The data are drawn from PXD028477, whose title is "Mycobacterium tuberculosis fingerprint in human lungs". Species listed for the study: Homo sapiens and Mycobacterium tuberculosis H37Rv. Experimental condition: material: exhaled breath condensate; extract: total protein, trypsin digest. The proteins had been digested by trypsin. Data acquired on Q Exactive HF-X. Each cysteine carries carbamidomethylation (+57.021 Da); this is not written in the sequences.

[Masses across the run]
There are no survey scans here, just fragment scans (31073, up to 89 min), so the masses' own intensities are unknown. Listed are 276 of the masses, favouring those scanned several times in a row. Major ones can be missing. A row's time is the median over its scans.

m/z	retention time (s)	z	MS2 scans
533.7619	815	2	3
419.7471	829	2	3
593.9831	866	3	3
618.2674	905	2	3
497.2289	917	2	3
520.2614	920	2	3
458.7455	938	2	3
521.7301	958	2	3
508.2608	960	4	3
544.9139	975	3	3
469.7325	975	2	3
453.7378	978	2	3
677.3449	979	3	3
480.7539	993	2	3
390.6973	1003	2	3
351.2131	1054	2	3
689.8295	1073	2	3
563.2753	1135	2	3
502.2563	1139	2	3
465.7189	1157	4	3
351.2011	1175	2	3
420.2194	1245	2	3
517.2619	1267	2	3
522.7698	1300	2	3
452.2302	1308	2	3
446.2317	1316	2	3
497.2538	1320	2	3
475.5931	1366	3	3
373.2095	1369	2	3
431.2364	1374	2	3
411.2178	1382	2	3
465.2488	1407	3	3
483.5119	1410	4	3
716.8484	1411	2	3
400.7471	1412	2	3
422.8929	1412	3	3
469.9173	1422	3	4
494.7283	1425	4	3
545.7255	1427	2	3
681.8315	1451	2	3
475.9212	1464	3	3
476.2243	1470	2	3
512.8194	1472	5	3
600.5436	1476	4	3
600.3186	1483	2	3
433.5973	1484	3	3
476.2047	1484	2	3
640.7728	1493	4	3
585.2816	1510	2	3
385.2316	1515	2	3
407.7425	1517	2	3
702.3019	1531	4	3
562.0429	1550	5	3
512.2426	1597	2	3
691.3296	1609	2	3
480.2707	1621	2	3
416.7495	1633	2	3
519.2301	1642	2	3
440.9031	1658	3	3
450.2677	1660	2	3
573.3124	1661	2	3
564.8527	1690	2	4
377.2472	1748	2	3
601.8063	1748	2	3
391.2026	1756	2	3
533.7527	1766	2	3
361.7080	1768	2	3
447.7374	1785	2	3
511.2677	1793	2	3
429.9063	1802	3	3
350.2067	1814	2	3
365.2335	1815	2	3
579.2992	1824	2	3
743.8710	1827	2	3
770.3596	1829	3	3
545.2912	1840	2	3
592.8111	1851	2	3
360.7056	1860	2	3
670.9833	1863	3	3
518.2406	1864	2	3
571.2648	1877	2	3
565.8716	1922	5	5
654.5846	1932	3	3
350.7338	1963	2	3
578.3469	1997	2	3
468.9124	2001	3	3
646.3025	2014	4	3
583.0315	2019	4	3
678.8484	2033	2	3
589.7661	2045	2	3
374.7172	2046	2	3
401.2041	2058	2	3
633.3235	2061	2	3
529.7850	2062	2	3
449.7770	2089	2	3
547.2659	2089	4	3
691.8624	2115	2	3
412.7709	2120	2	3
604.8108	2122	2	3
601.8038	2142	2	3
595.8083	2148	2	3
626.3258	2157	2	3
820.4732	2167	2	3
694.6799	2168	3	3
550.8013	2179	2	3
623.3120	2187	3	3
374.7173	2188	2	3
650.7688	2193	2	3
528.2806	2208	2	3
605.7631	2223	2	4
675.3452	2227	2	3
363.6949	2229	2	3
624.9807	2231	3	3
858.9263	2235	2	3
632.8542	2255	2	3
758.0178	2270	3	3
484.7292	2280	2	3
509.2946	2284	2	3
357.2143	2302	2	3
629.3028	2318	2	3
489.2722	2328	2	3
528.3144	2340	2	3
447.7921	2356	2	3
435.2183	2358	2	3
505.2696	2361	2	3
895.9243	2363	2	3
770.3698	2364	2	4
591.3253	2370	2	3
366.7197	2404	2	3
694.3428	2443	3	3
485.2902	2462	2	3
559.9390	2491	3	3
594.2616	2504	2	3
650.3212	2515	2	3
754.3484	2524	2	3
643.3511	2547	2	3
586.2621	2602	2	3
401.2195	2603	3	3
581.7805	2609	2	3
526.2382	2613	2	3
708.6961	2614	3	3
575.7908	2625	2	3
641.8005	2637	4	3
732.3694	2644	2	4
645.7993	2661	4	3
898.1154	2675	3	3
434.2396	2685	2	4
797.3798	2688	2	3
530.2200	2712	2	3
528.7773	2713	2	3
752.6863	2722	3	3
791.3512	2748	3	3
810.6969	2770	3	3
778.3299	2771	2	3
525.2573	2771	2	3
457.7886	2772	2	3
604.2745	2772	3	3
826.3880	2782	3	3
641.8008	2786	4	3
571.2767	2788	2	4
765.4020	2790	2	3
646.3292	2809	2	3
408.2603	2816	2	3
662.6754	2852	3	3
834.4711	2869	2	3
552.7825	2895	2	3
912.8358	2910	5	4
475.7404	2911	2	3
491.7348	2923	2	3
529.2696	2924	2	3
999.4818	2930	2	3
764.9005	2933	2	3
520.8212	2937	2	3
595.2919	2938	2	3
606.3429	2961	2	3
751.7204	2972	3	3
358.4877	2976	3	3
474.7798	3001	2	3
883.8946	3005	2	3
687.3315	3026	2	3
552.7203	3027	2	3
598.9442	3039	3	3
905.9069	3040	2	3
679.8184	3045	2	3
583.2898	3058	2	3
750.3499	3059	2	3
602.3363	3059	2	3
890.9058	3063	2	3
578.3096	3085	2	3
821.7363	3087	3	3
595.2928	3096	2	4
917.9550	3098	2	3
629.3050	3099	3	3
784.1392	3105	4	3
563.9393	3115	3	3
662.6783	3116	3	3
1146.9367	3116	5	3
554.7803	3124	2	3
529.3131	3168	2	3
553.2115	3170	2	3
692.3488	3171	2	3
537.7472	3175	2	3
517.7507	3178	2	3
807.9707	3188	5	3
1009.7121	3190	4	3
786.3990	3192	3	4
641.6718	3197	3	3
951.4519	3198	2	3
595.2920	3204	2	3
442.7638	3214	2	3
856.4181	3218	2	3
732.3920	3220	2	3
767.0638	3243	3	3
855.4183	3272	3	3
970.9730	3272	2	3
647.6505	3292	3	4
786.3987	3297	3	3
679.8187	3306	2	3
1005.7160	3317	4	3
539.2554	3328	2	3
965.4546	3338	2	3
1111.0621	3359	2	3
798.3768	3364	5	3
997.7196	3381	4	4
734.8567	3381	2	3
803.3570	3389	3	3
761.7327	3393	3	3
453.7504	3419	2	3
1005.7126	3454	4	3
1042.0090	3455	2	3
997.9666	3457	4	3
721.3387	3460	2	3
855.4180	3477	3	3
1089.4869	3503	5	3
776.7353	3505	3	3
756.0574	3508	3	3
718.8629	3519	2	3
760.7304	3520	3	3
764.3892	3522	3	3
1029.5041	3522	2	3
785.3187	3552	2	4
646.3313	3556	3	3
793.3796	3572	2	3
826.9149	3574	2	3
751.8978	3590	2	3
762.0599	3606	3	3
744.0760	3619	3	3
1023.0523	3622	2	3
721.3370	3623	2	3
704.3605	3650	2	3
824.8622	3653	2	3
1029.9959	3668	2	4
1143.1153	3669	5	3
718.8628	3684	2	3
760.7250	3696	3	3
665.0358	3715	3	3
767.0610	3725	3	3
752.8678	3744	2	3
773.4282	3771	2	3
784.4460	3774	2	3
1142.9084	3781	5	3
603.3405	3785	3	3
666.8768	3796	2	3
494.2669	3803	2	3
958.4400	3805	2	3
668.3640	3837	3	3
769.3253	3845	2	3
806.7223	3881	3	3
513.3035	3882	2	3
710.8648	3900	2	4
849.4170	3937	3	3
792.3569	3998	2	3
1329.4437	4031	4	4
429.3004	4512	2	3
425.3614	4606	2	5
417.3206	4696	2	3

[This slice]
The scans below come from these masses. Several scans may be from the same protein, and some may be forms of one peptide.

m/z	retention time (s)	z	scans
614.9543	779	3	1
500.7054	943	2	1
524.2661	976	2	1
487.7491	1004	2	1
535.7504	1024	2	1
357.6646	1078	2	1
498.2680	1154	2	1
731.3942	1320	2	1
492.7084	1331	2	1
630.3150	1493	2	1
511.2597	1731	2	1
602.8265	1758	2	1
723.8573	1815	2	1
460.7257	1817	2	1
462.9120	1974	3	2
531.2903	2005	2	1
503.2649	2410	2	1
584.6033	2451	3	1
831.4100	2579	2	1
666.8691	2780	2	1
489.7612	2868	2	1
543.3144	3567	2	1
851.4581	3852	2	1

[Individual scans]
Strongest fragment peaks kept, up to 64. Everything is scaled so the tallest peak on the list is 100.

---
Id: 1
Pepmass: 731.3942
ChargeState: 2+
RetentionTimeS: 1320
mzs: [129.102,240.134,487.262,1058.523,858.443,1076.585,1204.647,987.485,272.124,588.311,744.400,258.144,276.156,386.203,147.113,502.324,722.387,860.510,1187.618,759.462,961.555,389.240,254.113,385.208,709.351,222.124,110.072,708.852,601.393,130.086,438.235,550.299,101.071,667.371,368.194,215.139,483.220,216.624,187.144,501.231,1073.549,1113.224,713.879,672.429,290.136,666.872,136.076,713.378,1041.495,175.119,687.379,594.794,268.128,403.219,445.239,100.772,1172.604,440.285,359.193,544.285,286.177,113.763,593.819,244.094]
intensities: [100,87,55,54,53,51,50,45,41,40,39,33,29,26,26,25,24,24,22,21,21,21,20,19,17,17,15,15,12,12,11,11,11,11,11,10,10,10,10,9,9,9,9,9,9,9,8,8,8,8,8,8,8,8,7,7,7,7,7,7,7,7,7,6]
Putative IDs:
1. EKQDTTSAVLLEK, 0.99
Peaks accounted for: 101.071 (imm Q) | 129.102 (y1-H2O) | 130.086 (y1-NH3) | 147.113 (y1) | 240.134 (b2-H2O) | 244.094 (QD internal) | 258.144 (b2) | 272.124 (TTS-H2O internal) | 276.156 (y2) | 290.136 (TTS internal) | 359.193 (TSAV internal) | 368.194 (b3-H2O) | 386.203 (b3) | 389.240 (y3) | 483.220 (b4-H2O) | 501.231 (b4) | 502.324 (y4) | 593.819 (b11^2+) | 601.393 (y5) | 666.872 (y12^2+) | 667.371 (y12^2+ isotope) | 672.429 (y6) | 722.387 (precursor-H2O^2+) | 759.462 (y7) | 860.510 (y8) | 961.555 (y9) | 1073.549 (b10) | 1076.585 (y10) | 1187.618 (y11-NH3) | 1204.647 (y11)

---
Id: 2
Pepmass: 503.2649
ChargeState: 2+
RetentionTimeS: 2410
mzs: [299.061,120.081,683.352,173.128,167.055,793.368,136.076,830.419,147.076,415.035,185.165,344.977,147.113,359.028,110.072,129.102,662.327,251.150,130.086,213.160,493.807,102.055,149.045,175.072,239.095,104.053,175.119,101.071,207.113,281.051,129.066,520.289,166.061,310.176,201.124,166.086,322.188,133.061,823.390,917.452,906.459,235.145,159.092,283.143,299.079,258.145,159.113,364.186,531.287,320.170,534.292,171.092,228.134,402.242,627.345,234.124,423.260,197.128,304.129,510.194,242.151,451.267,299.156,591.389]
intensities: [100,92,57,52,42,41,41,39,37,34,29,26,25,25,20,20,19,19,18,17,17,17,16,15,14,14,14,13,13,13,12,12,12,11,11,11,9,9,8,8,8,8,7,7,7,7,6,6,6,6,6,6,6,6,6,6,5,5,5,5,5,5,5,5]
Putative IDs:
1. VLMMELNR, 0.90
Peaks accounted for: 102.055 (imm E) | 104.053 (imm M) | 175.119 (y1) | 185.165 (a2) | 213.160 (b2) | 402.242 (y3) | 531.287 (y4) | 662.327 (y5) | 793.368 (y6) | 906.459 (y7)

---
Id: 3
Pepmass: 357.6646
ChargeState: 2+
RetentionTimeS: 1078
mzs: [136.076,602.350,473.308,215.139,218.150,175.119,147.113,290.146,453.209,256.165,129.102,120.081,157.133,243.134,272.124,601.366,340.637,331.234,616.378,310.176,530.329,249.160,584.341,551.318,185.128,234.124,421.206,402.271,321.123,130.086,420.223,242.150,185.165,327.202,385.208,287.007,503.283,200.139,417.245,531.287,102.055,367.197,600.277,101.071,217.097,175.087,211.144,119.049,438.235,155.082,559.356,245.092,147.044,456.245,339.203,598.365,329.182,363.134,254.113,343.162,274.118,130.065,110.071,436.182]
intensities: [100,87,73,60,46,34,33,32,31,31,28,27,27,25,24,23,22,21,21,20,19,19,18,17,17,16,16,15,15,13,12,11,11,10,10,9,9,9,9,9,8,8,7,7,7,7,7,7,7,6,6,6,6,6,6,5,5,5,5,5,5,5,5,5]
Putative IDs: not identified

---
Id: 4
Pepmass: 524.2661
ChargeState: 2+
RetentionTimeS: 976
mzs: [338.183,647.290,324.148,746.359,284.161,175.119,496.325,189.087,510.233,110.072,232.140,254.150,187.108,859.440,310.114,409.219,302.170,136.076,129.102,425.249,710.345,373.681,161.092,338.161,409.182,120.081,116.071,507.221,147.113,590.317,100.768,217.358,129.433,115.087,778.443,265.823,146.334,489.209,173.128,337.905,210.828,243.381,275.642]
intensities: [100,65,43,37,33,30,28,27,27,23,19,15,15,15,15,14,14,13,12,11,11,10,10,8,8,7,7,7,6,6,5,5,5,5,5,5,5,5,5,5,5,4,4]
Putative IDs:
1. TSIVHGDYR, 0.99
Peaks accounted for: 110.072 (imm H) | 136.076 (imm Y) | 161.092 (a2) | 175.119 (y1) | 189.087 (b2) | 284.161 (b3-H2O) | 302.170 (b3) | 310.114 (HGD internal) | 324.148 (y5^2+) | 338.183 (y2) | 373.681 (y6^2+) | 409.182 (VHGD internal) | 510.233 (y4) | 647.290 (y5) | 710.345 (b7) | 746.359 (y6) | 859.440 (y7)

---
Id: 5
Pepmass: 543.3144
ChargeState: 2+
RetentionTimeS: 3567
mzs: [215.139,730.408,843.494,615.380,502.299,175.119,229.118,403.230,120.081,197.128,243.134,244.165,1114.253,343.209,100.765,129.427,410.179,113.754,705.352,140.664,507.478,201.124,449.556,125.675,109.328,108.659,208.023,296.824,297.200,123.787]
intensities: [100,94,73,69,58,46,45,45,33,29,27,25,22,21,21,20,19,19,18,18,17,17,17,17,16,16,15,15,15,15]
Putative IDs:
1. EIIDLVLDR, 0.50
2. ELIDLVLDR, 0.50
Mass alone cannot separate the I and L versions.
Peaks accounted for, assuming the first: 175.119 (y1) | 201.124 (ID-CO internal) | 215.139 (a2) | 229.118 (ID internal) | 243.134 (b2) | 403.230 (y3) | 502.299 (y4) | 615.380 (y5) | 730.408 (y6) | 843.494 (y7)

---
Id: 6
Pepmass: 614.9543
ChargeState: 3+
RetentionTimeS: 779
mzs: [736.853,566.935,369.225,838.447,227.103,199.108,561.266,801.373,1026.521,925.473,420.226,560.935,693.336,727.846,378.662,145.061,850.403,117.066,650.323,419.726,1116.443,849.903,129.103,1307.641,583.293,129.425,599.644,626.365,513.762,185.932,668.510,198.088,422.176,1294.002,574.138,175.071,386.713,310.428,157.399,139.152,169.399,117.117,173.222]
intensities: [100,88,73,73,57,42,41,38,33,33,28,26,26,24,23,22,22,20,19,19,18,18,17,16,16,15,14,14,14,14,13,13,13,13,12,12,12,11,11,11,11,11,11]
Putative IDs:
1. GSPESSGSQTSPDEKPPR, 0.99
Peaks accounted for: 117.066 (a2) | 145.061 (b2) | 175.071 (SS internal) | 199.108 (PE-CO internal) | 227.103 (PE internal) | 369.225 (y3) | 419.726 (y7^2+) | 513.762 (y9^2+) | 566.935 (y16^3+) | 626.365 (y5) | 693.336 (y13^2+) | 727.846 (y14-H2O^2+) | 736.853 (y14^2+) | 801.373 (y15^2+) | 838.447 (y7) | 849.903 (y16^2+) | 850.403 (y16^2+ isotope) | 925.473 (y8) | 1026.521 (y9)

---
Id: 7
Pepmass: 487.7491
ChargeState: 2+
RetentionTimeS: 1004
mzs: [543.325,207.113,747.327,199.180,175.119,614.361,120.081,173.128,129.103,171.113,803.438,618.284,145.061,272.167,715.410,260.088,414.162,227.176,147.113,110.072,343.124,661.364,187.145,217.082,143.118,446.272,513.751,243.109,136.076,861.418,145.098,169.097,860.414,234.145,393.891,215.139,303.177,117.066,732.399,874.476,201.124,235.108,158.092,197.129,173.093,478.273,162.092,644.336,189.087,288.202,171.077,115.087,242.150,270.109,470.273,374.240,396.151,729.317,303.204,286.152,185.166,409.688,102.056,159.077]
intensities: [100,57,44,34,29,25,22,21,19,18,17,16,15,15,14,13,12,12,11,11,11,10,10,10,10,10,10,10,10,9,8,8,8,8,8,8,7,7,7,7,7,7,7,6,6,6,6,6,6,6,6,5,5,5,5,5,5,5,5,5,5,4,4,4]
Putative IDs:
1. SGDTAPASLR, 0.99
Peaks accounted for: 117.066 (a2) | 145.061 (b2) | 158.092 (y1-NH3) | 175.119 (y1) | 260.088 (b3) | 272.167 (y5^2+) | 288.202 (y2) | 343.124 (b4-H2O) | 414.162 (b5-H2O) | 446.272 (y4) | 543.325 (y5) | 614.361 (y6) | 715.410 (y7)

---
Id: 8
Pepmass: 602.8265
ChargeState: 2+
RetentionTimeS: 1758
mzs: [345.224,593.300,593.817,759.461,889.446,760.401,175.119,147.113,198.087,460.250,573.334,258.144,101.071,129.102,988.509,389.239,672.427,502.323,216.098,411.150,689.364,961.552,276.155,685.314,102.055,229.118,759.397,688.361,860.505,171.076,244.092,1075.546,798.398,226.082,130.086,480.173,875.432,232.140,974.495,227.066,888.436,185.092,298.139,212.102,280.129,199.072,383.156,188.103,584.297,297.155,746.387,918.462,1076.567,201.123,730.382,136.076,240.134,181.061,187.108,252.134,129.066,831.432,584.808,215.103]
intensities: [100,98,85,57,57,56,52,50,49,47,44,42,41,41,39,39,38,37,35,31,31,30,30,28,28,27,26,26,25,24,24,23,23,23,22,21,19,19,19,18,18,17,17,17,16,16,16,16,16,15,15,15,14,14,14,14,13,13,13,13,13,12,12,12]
Compared with scan 1, this peptide measures about 257.14 Da lighter. Shared peaks include that scan's y1, y2, y3, y4, y6, y7, y8 and y9. Moved by the same mass: scan 1's b4 to 244.092 (b2 here).
Putative IDs:
1. QDTTSAVLLEK, 0.99
Peaks accounted for: 101.071 (a1) | 102.055 (imm E) | 129.102 (y1-H2O) | 130.086 (y1-NH3) | 147.113 (y1) | 216.098 (a2) | 226.082 (b2-H2O) | 227.066 (b2-NH3) | 244.092 (b2) | 258.144 (y2-H2O) | 276.155 (y2) | 389.239 (y3) | 502.323 (y4) | 593.817 (precursor-H2O^2+) | 672.427 (y6) | 685.314 (b7-H2O) | 759.461 (y7) | 798.398 (b8-H2O) | 860.505 (y8) | 961.552 (y9)

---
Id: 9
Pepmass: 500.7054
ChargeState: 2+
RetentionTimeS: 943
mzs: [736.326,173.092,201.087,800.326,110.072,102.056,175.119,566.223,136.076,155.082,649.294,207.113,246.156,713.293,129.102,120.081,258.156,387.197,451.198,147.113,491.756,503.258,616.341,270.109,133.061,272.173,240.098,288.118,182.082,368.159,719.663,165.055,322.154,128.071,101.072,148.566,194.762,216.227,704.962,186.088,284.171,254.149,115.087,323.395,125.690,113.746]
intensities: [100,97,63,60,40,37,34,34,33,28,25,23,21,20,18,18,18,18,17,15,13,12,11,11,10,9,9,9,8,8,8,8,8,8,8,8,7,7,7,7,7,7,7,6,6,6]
Putative IDs:
1. AESFDEM(ox)R, 0.99
Peaks accounted for: 102.056 (imm E) | 120.081 (imm F) | 173.092 (a2) | 175.119 (y1) | 201.087 (b2) | 258.156 (y2-CH4SO) | 270.109 (b3-H2O) | 288.118 (b3) | 322.154 (y2) | 387.197 (y3-CH4SO) | 451.198 (y3) | 566.223 (y4) | 649.294 (y5-CH4SO) | 713.293 (y5) | 736.326 (y6-CH4SO) | 800.326 (y6)

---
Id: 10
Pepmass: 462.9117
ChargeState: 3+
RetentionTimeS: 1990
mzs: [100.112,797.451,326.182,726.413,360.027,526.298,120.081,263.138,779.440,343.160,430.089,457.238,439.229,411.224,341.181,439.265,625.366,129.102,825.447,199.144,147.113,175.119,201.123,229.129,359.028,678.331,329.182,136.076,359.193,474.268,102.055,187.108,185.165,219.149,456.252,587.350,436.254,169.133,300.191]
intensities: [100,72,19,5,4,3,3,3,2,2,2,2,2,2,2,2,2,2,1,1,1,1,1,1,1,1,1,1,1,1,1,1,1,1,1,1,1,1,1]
Putative IDs: unassigned

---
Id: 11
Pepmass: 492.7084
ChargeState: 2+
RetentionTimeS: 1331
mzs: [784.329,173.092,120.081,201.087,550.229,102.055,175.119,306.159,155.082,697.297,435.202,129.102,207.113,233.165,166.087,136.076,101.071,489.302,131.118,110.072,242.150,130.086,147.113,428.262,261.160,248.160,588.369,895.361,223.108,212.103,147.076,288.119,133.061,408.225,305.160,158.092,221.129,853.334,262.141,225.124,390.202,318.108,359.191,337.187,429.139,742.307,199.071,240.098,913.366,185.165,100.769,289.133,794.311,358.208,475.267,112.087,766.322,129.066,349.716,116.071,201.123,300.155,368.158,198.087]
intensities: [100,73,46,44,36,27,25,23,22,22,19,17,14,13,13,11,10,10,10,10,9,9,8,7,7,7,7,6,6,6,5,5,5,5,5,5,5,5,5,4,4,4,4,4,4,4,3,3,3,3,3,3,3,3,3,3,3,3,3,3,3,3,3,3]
Against scan 9, this peptide measures about 15.99 Da lighter. The peaks in common include scan 9's b2, b3 and y1. Moved by the same mass: that scan's y2 to 306.159, y3 to 435.202, y4 to 550.229, y5 to 697.297, y6 to 784.329.
Putative IDs:
1. AESFDEMR, 0.99
Peaks accounted for: 102.055 (imm E) | 112.087 (imm R-NH3) | 120.081 (imm F) | 158.092 (y1-NH3) | 173.092 (a2) | 175.119 (y1) | 201.087 (b2) | 288.119 (b3) | 289.133 (y2-NH3) | 306.159 (y2) | 435.202 (y3) | 550.229 (y4) | 697.297 (y5) | 766.322 (y6-H2O) | 784.329 (y6) | 895.361 (y7-H2O) | 913.366 (y7)

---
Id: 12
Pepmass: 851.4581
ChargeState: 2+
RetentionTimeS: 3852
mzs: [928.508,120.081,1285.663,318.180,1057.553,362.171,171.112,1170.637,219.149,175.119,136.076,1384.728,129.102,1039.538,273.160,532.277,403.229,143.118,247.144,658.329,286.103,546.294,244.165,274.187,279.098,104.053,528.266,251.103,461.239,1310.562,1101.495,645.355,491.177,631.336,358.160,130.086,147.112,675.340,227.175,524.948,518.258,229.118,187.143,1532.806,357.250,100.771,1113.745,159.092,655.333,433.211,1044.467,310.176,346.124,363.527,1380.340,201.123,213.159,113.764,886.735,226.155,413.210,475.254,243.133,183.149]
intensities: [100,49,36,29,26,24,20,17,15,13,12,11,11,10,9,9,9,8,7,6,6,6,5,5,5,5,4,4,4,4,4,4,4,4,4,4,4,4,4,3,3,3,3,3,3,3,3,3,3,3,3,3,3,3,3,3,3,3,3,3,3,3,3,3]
Putative IDs:
1. AVFVDLEPTVIDEVR, 0.99
Peaks accounted for: 120.081 (imm F) | 143.118 (a2) | 171.112 (b2) | 175.119 (y1) | 201.123 (TV internal) | 213.159 (VI internal) | 219.149 (VF-CO internal) | 229.118 (DL internal) | 243.133 (LE internal) | 247.144 (VF internal) | 274.187 (y2) | 318.180 (b3) | 358.160 (DLE internal) | 362.171 (FVD internal) | 403.229 (y3) | 461.239 (VFVD internal) | 475.254 (FVDL internal) | 518.258 (y4) | 532.277 (b5) | 631.336 (y5) | 645.355 (b6) | 655.333 (PTVIDE internal) | 928.508 (y8) | 1039.538 (y9-H2O) | 1057.553 (y9) | 1170.637 (y10) | 1285.663 (y11) | 1384.728 (y12)

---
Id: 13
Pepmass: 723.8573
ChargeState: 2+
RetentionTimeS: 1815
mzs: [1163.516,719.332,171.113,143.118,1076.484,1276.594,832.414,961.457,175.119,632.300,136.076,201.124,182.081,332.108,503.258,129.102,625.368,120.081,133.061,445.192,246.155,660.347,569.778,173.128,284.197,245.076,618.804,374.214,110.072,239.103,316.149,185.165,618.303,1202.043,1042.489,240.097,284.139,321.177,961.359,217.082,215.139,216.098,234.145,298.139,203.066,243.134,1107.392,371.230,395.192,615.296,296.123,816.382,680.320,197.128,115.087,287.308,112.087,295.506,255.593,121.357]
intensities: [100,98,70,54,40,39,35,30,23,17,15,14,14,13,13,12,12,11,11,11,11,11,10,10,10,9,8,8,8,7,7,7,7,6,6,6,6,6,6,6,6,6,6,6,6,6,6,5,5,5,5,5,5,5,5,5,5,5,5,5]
Putative IDs:
1. AVLSDEISEEQAR, 0.99
Peaks accounted for: 112.087 (imm R-NH3) | 143.118 (a2) | 171.113 (b2) | 173.128 (LS-CO internal) | 175.119 (y1) | 201.124 (LS internal) | 203.066 (SD internal) | 215.139 (EI-CO internal) | 217.082 (SE internal) | 243.134 (EI internal) | 245.076 (DE internal) | 246.155 (y2) | 284.197 (b3) | 298.139 (LSD-H2O internal) | 316.149 (LSD internal) | 332.108 (SDE internal) | 371.230 (b4) | 374.214 (y3) | 445.192 (LSDE internal) | 503.258 (y4) | 615.296 (b6) | 632.300 (y5) | 719.332 (y6) | 832.414 (y7) | 961.457 (y8) | 1076.484 (y9) | 1163.516 (y10) | 1276.594 (y11)

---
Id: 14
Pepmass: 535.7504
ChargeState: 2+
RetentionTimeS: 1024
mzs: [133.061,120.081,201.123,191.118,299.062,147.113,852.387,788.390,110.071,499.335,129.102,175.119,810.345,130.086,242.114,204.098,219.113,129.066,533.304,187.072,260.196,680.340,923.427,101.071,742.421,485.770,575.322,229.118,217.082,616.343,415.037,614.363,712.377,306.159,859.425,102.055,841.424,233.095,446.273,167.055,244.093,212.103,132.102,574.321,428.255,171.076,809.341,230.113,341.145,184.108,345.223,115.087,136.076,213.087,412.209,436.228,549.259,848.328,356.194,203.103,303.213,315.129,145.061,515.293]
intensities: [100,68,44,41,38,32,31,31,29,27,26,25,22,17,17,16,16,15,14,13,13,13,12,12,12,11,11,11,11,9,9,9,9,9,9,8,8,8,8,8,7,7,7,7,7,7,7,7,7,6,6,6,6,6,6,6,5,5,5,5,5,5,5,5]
Putative IDs:
1. FAGDM(ox)STAVR, 0.99
Peaks accounted for: 120.081 (imm F) | 175.119 (y1) | 191.118 (a2) | 219.113 (b2) | 244.093 (AGD internal) | 345.223 (y3) | 446.273 (y4) | 515.293 (y5-H2O) | 533.304 (y5) | 616.343 (y6-CH4SO) | 680.340 (y6) | 788.390 (y8-CH4SO) | 852.387 (y8) | 859.425 (y9-CH4SO) | 923.427 (y9)

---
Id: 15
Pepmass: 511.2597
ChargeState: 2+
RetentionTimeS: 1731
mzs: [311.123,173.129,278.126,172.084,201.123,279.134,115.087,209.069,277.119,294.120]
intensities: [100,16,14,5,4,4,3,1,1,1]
Putative IDs:
1. VLM(ox)MELNR, 0.35
2. VLMM(ox)ELNR, 0.25
The fragments leave the site open.
Peaks accounted for, assuming the first: -

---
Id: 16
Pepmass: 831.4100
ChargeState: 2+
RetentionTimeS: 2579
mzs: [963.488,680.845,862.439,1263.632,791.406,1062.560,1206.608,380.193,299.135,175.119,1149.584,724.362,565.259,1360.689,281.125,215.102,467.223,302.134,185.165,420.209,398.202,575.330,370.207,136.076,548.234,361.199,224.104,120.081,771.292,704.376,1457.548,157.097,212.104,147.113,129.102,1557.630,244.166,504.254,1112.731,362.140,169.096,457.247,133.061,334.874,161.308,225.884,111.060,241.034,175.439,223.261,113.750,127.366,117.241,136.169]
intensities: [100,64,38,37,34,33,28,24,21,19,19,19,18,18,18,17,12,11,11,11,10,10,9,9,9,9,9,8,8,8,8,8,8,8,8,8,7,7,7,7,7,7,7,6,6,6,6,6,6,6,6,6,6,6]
Putative IDs:
1. VDSPGGSVTASETIWR, 0.99
Peaks accounted for: 175.119 (y1) | 212.104 (PGG internal) | 215.102 (b2) | 299.135 (SPGG internal) | 302.134 (b3) | 361.199 (y2) | 398.202 (PGGSV internal) | 575.330 (y4) | 680.845 (y13^2+) | 704.376 (y5) | 724.362 (y14^2+) | 791.406 (y6) | 862.439 (y7) | 963.488 (y8) | 1062.560 (y9) | 1149.584 (y10) | 1206.608 (y11) | 1263.632 (y12) | 1360.689 (y13)

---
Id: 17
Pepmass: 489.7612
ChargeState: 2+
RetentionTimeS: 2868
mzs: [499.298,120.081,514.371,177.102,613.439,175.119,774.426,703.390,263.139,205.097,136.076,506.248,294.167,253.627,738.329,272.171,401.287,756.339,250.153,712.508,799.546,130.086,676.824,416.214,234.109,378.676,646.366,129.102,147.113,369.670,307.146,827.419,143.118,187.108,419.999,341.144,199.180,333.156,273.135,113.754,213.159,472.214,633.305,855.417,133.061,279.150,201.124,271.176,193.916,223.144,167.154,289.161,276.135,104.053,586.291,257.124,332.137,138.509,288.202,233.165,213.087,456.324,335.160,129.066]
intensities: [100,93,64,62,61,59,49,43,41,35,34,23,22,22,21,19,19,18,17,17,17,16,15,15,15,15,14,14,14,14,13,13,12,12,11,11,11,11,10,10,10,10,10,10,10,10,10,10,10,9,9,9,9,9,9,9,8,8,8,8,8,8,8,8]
Putative IDs:
1. GFAGFPIGGR, 0.99
Peaks accounted for: 120.081 (imm F) | 175.119 (y1) | 177.102 (a2) | 205.097 (b2) | 250.153 (y5^2+) | 276.135 (b3) | 289.161 (y3) | 333.156 (b4) | 499.298 (y5) | 646.366 (y6) | 703.390 (y7) | 774.426 (y8)

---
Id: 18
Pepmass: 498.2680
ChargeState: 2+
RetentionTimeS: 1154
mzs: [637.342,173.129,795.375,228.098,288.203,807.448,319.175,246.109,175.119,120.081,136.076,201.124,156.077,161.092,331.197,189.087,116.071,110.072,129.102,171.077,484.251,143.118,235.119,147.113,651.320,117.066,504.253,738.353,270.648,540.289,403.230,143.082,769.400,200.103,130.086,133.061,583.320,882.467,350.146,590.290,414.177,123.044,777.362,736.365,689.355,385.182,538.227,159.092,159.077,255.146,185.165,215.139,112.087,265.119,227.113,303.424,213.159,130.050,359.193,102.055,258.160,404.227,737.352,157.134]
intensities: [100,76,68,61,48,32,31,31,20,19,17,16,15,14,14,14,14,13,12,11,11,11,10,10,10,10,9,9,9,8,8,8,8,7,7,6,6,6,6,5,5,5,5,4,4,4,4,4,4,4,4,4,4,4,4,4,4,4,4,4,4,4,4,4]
Putative IDs:
1. STGLPHDLR, 0.99
Peaks accounted for: 110.072 (imm H) | 112.087 (imm R-NH3) | 159.077 (TG internal) | 161.092 (a2) | 171.077 (b2-H2O) | 175.119 (y1) | 189.087 (b2) | 228.098 (b3-H2O) | 235.119 (PH internal) | 246.109 (b3) | 270.648 (y4^2+) | 288.203 (y2) | 319.175 (y5^2+) | 331.197 (a4) | 350.146 (PHD internal) | 359.193 (b4) | 403.230 (y3) | 404.227 (y7^2+) | 540.289 (y4) | 637.342 (y5) | 807.448 (y7)

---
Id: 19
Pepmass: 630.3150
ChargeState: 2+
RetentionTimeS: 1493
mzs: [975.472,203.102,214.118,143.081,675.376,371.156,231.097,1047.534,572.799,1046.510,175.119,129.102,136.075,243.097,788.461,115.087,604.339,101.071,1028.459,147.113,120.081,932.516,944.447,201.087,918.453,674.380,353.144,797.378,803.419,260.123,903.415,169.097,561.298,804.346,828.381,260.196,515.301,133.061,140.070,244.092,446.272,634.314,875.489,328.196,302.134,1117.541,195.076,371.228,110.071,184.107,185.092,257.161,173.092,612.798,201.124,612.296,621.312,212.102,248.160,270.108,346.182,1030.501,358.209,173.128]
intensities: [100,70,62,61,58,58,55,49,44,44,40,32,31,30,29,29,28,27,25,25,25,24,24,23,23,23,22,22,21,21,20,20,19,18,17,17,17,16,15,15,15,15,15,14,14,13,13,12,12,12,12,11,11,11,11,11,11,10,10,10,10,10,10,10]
Putative IDs:
1. AAAAGDELDTVAR, 0.99
Peaks accounted for: 115.087 (a2) | 143.081 (b2) | 175.119 (y1) | 214.118 (b3) | 244.092 (AGD internal) | 328.196 (y3-NH3) | 446.272 (y4) | 561.298 (y5) | 621.312 (precursor-H2O^2+) | 674.380 (y6) | 803.419 (y7) | 918.453 (y8) | 975.472 (y9) | 1046.510 (y10) | 1117.541 (y11)

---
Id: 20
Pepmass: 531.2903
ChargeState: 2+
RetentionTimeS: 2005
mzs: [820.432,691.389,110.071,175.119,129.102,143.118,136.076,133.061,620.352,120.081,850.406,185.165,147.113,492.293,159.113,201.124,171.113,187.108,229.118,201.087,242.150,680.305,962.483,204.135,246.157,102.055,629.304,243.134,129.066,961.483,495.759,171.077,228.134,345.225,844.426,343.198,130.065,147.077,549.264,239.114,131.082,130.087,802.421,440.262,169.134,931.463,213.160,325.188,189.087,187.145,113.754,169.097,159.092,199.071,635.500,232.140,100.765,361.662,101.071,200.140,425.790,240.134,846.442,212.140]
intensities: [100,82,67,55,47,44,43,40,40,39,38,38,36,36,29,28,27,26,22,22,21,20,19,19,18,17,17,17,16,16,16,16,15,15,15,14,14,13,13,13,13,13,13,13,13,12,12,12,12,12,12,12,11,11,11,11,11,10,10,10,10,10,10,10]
Putative IDs:
1. AGIEAQFVAR, 0.99
Peaks accounted for: 101.071 (a2) | 102.055 (imm E) | 120.081 (imm F) | 129.066 (b2) | 175.119 (y1) | 242.150 (b3) | 246.157 (y2) | 345.225 (y3) | 492.293 (y4) | 620.352 (y5) | 691.389 (y6) | 802.421 (y7-H2O) | 820.432 (y7)

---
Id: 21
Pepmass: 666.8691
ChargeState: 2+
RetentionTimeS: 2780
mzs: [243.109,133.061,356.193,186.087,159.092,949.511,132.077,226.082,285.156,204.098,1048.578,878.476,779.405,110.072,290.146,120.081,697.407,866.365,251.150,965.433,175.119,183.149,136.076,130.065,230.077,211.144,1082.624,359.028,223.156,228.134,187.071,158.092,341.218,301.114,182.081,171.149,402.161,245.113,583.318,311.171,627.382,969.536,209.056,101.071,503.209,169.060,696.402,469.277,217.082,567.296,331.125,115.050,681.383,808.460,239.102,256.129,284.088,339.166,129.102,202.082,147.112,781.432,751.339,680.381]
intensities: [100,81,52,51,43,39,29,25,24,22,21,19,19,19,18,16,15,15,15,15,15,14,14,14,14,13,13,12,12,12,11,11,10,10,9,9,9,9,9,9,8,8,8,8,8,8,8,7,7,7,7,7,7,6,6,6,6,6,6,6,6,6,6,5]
Putative IDs:
1. ANVVAVYQEALR, 0.99
Peaks accounted for: 101.071 (imm Q) | 136.076 (imm Y) | 158.092 (a2) | 169.060 (b2-NH3) | 175.119 (y1) | 186.087 (b2) | 285.156 (b3) | 779.405 (y6) | 878.476 (y7) | 949.511 (y8) | 1048.578 (y9)

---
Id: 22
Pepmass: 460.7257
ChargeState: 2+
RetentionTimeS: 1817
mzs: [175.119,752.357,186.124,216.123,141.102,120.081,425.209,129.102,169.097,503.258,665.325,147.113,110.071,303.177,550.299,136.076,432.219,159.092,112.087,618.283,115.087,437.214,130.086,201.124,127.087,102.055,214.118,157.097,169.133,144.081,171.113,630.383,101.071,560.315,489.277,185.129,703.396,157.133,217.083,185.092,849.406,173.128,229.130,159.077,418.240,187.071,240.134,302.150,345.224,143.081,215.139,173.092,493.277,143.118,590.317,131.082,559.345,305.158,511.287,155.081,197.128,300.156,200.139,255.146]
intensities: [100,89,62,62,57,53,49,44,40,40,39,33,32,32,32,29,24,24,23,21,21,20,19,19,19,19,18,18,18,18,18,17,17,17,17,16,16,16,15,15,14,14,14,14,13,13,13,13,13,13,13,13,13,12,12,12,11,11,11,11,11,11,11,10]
Putative IDs:
1. APSDIFDR, 0.99
Peaks accounted for: 112.087 (imm R-NH3) | 120.081 (imm F) | 141.102 (a2) | 169.097 (b2) | 175.119 (y1) | 425.209 (y7^2+) | 437.214 (y3) | 550.299 (y4) | 665.325 (y5) | 752.357 (y6) | 849.406 (y7)

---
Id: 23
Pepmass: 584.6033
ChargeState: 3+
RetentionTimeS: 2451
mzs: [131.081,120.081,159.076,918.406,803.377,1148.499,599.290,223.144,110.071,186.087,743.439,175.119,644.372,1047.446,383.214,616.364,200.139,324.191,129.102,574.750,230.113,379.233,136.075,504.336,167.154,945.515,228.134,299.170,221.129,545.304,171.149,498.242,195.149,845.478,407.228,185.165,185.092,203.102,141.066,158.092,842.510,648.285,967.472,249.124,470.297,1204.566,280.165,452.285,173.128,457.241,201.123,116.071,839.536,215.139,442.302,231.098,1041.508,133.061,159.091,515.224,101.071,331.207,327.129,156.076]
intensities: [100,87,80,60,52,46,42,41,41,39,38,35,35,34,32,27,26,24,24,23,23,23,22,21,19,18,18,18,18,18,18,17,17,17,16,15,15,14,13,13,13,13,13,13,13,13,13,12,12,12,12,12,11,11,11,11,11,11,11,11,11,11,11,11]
Putative IDs:
1. SAANLFTEDGFTDAHR, 0.99
Peaks accounted for: 110.071 (imm H) | 120.081 (imm F) | 131.081 (a2) | 141.066 (b2-H2O) | 158.092 (y1-NH3) | 159.076 (b2) | 175.119 (y1) | 186.087 (AN internal) | 200.139 (NL-CO internal) | 203.102 (TE-CO internal) | 221.129 (FT-CO internal) | 228.134 (NL internal) | 230.113 (b3) | 231.098 (TE internal) | 249.124 (FT internal) | 299.170 (ANL internal) | 327.129 (b4-NH3) | 383.214 (y3) | 457.241 (b5) | 498.242 (y4) | 515.224 (y9-H2O^2+) | 574.750 (y10^2+) | 599.290 (y5) | 648.285 (y11^2+) | 803.377 (y7) | 918.406 (y8) | 1047.446 (y9) | 1148.499 (y10)

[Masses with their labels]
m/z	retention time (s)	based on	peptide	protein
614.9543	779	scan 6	GSPESSGSQTSPDEKPPR	sppA
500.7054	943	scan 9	AESFDEM(ox)R	bfr
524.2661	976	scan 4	TSIVHGDYR	fadE36
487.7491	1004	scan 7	SGDTAPASLR	Rv2004c
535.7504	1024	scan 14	FAGDM(ox)STAVR	Conserved protein (O69699)
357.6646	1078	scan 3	unknown	-
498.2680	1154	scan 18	STGLPHDLR	nuoD
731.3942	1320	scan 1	EKQDTTSAVLLEK	bfr
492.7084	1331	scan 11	AESFDEMR	bfr
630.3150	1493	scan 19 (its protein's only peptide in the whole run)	AAAAGDELDTVAR	Rv2417c (rests on one peptide)
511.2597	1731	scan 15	VLM(ox)MELNR (only a guess)	nuoD, if the peptide is right
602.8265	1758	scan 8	QDTTSAVLLEK	bfr
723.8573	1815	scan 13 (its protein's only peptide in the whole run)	AVLSDEISEEQAR	vapC1 (rests on one peptide)
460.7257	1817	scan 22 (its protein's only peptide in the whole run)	APSDIFDR	vapC17 (rests on one peptide)
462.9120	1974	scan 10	unknown	-
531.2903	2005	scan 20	AGIEAQFVAR	sppA
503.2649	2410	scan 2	VLMMELNR	nuoD
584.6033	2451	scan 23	SAANLFTEDGFTDAHR	sppA
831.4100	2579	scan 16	VDSPGGSVTASETIWR	sppA
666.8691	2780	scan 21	ANVVAVYQEALR	Rv2004c
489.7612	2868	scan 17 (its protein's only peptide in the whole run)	GFAGFPIGGR	mqo (rests on one peptide)
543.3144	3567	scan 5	EIIDLVLDR (I or L uncertain)	TUBA1A (or a close relative)
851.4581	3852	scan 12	AVFVDLEPTVIDEVR	TUBA1A (or a close relative)

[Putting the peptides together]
- Scans 1, 8, 9 and 11: 3 peptides of Bacterioferritin BfrA (bfr, P9WPQ9, Mycobacterium tuberculosis). These scans cover residues 46-53 and 110-122 of its 159 residues.
- Scans 2 and 18: 2 peptides of NADH-quinone oxidoreductase subunit D (nuoD, P9WJH5, Mycobacterium tuberculosis). These scans cover residues 133-140 and 256-264 of its 440 residues. Scan 15 may belong here too.
- Scans 5 and 12: 2 peptides of Tubulin alpha-1A chain (TUBA1A, Q71U36, Homo sapiens). These scans cover residues 65-79 and 113-121 of its 451 residues. Each could also come from a close relative.
- Scans 6, 16, 20 and 23: 4 peptides of Possible protease IV SppA (Endopeptidase IV) (Signal peptide peptidase) (sppA, P95072, Mycobacterium tuberculosis). These scans cover residues 185-194, 199-214, 285-302 and 383-398 of its 623 residues.
- Scans 7 and 21: 2 peptides of Uncharacterized protein Rv2004c (Rv2004c, P9WLN3, Mycobacterium tuberculosis). These scans cover residues 267-276 and 381-392 of its 498 residues.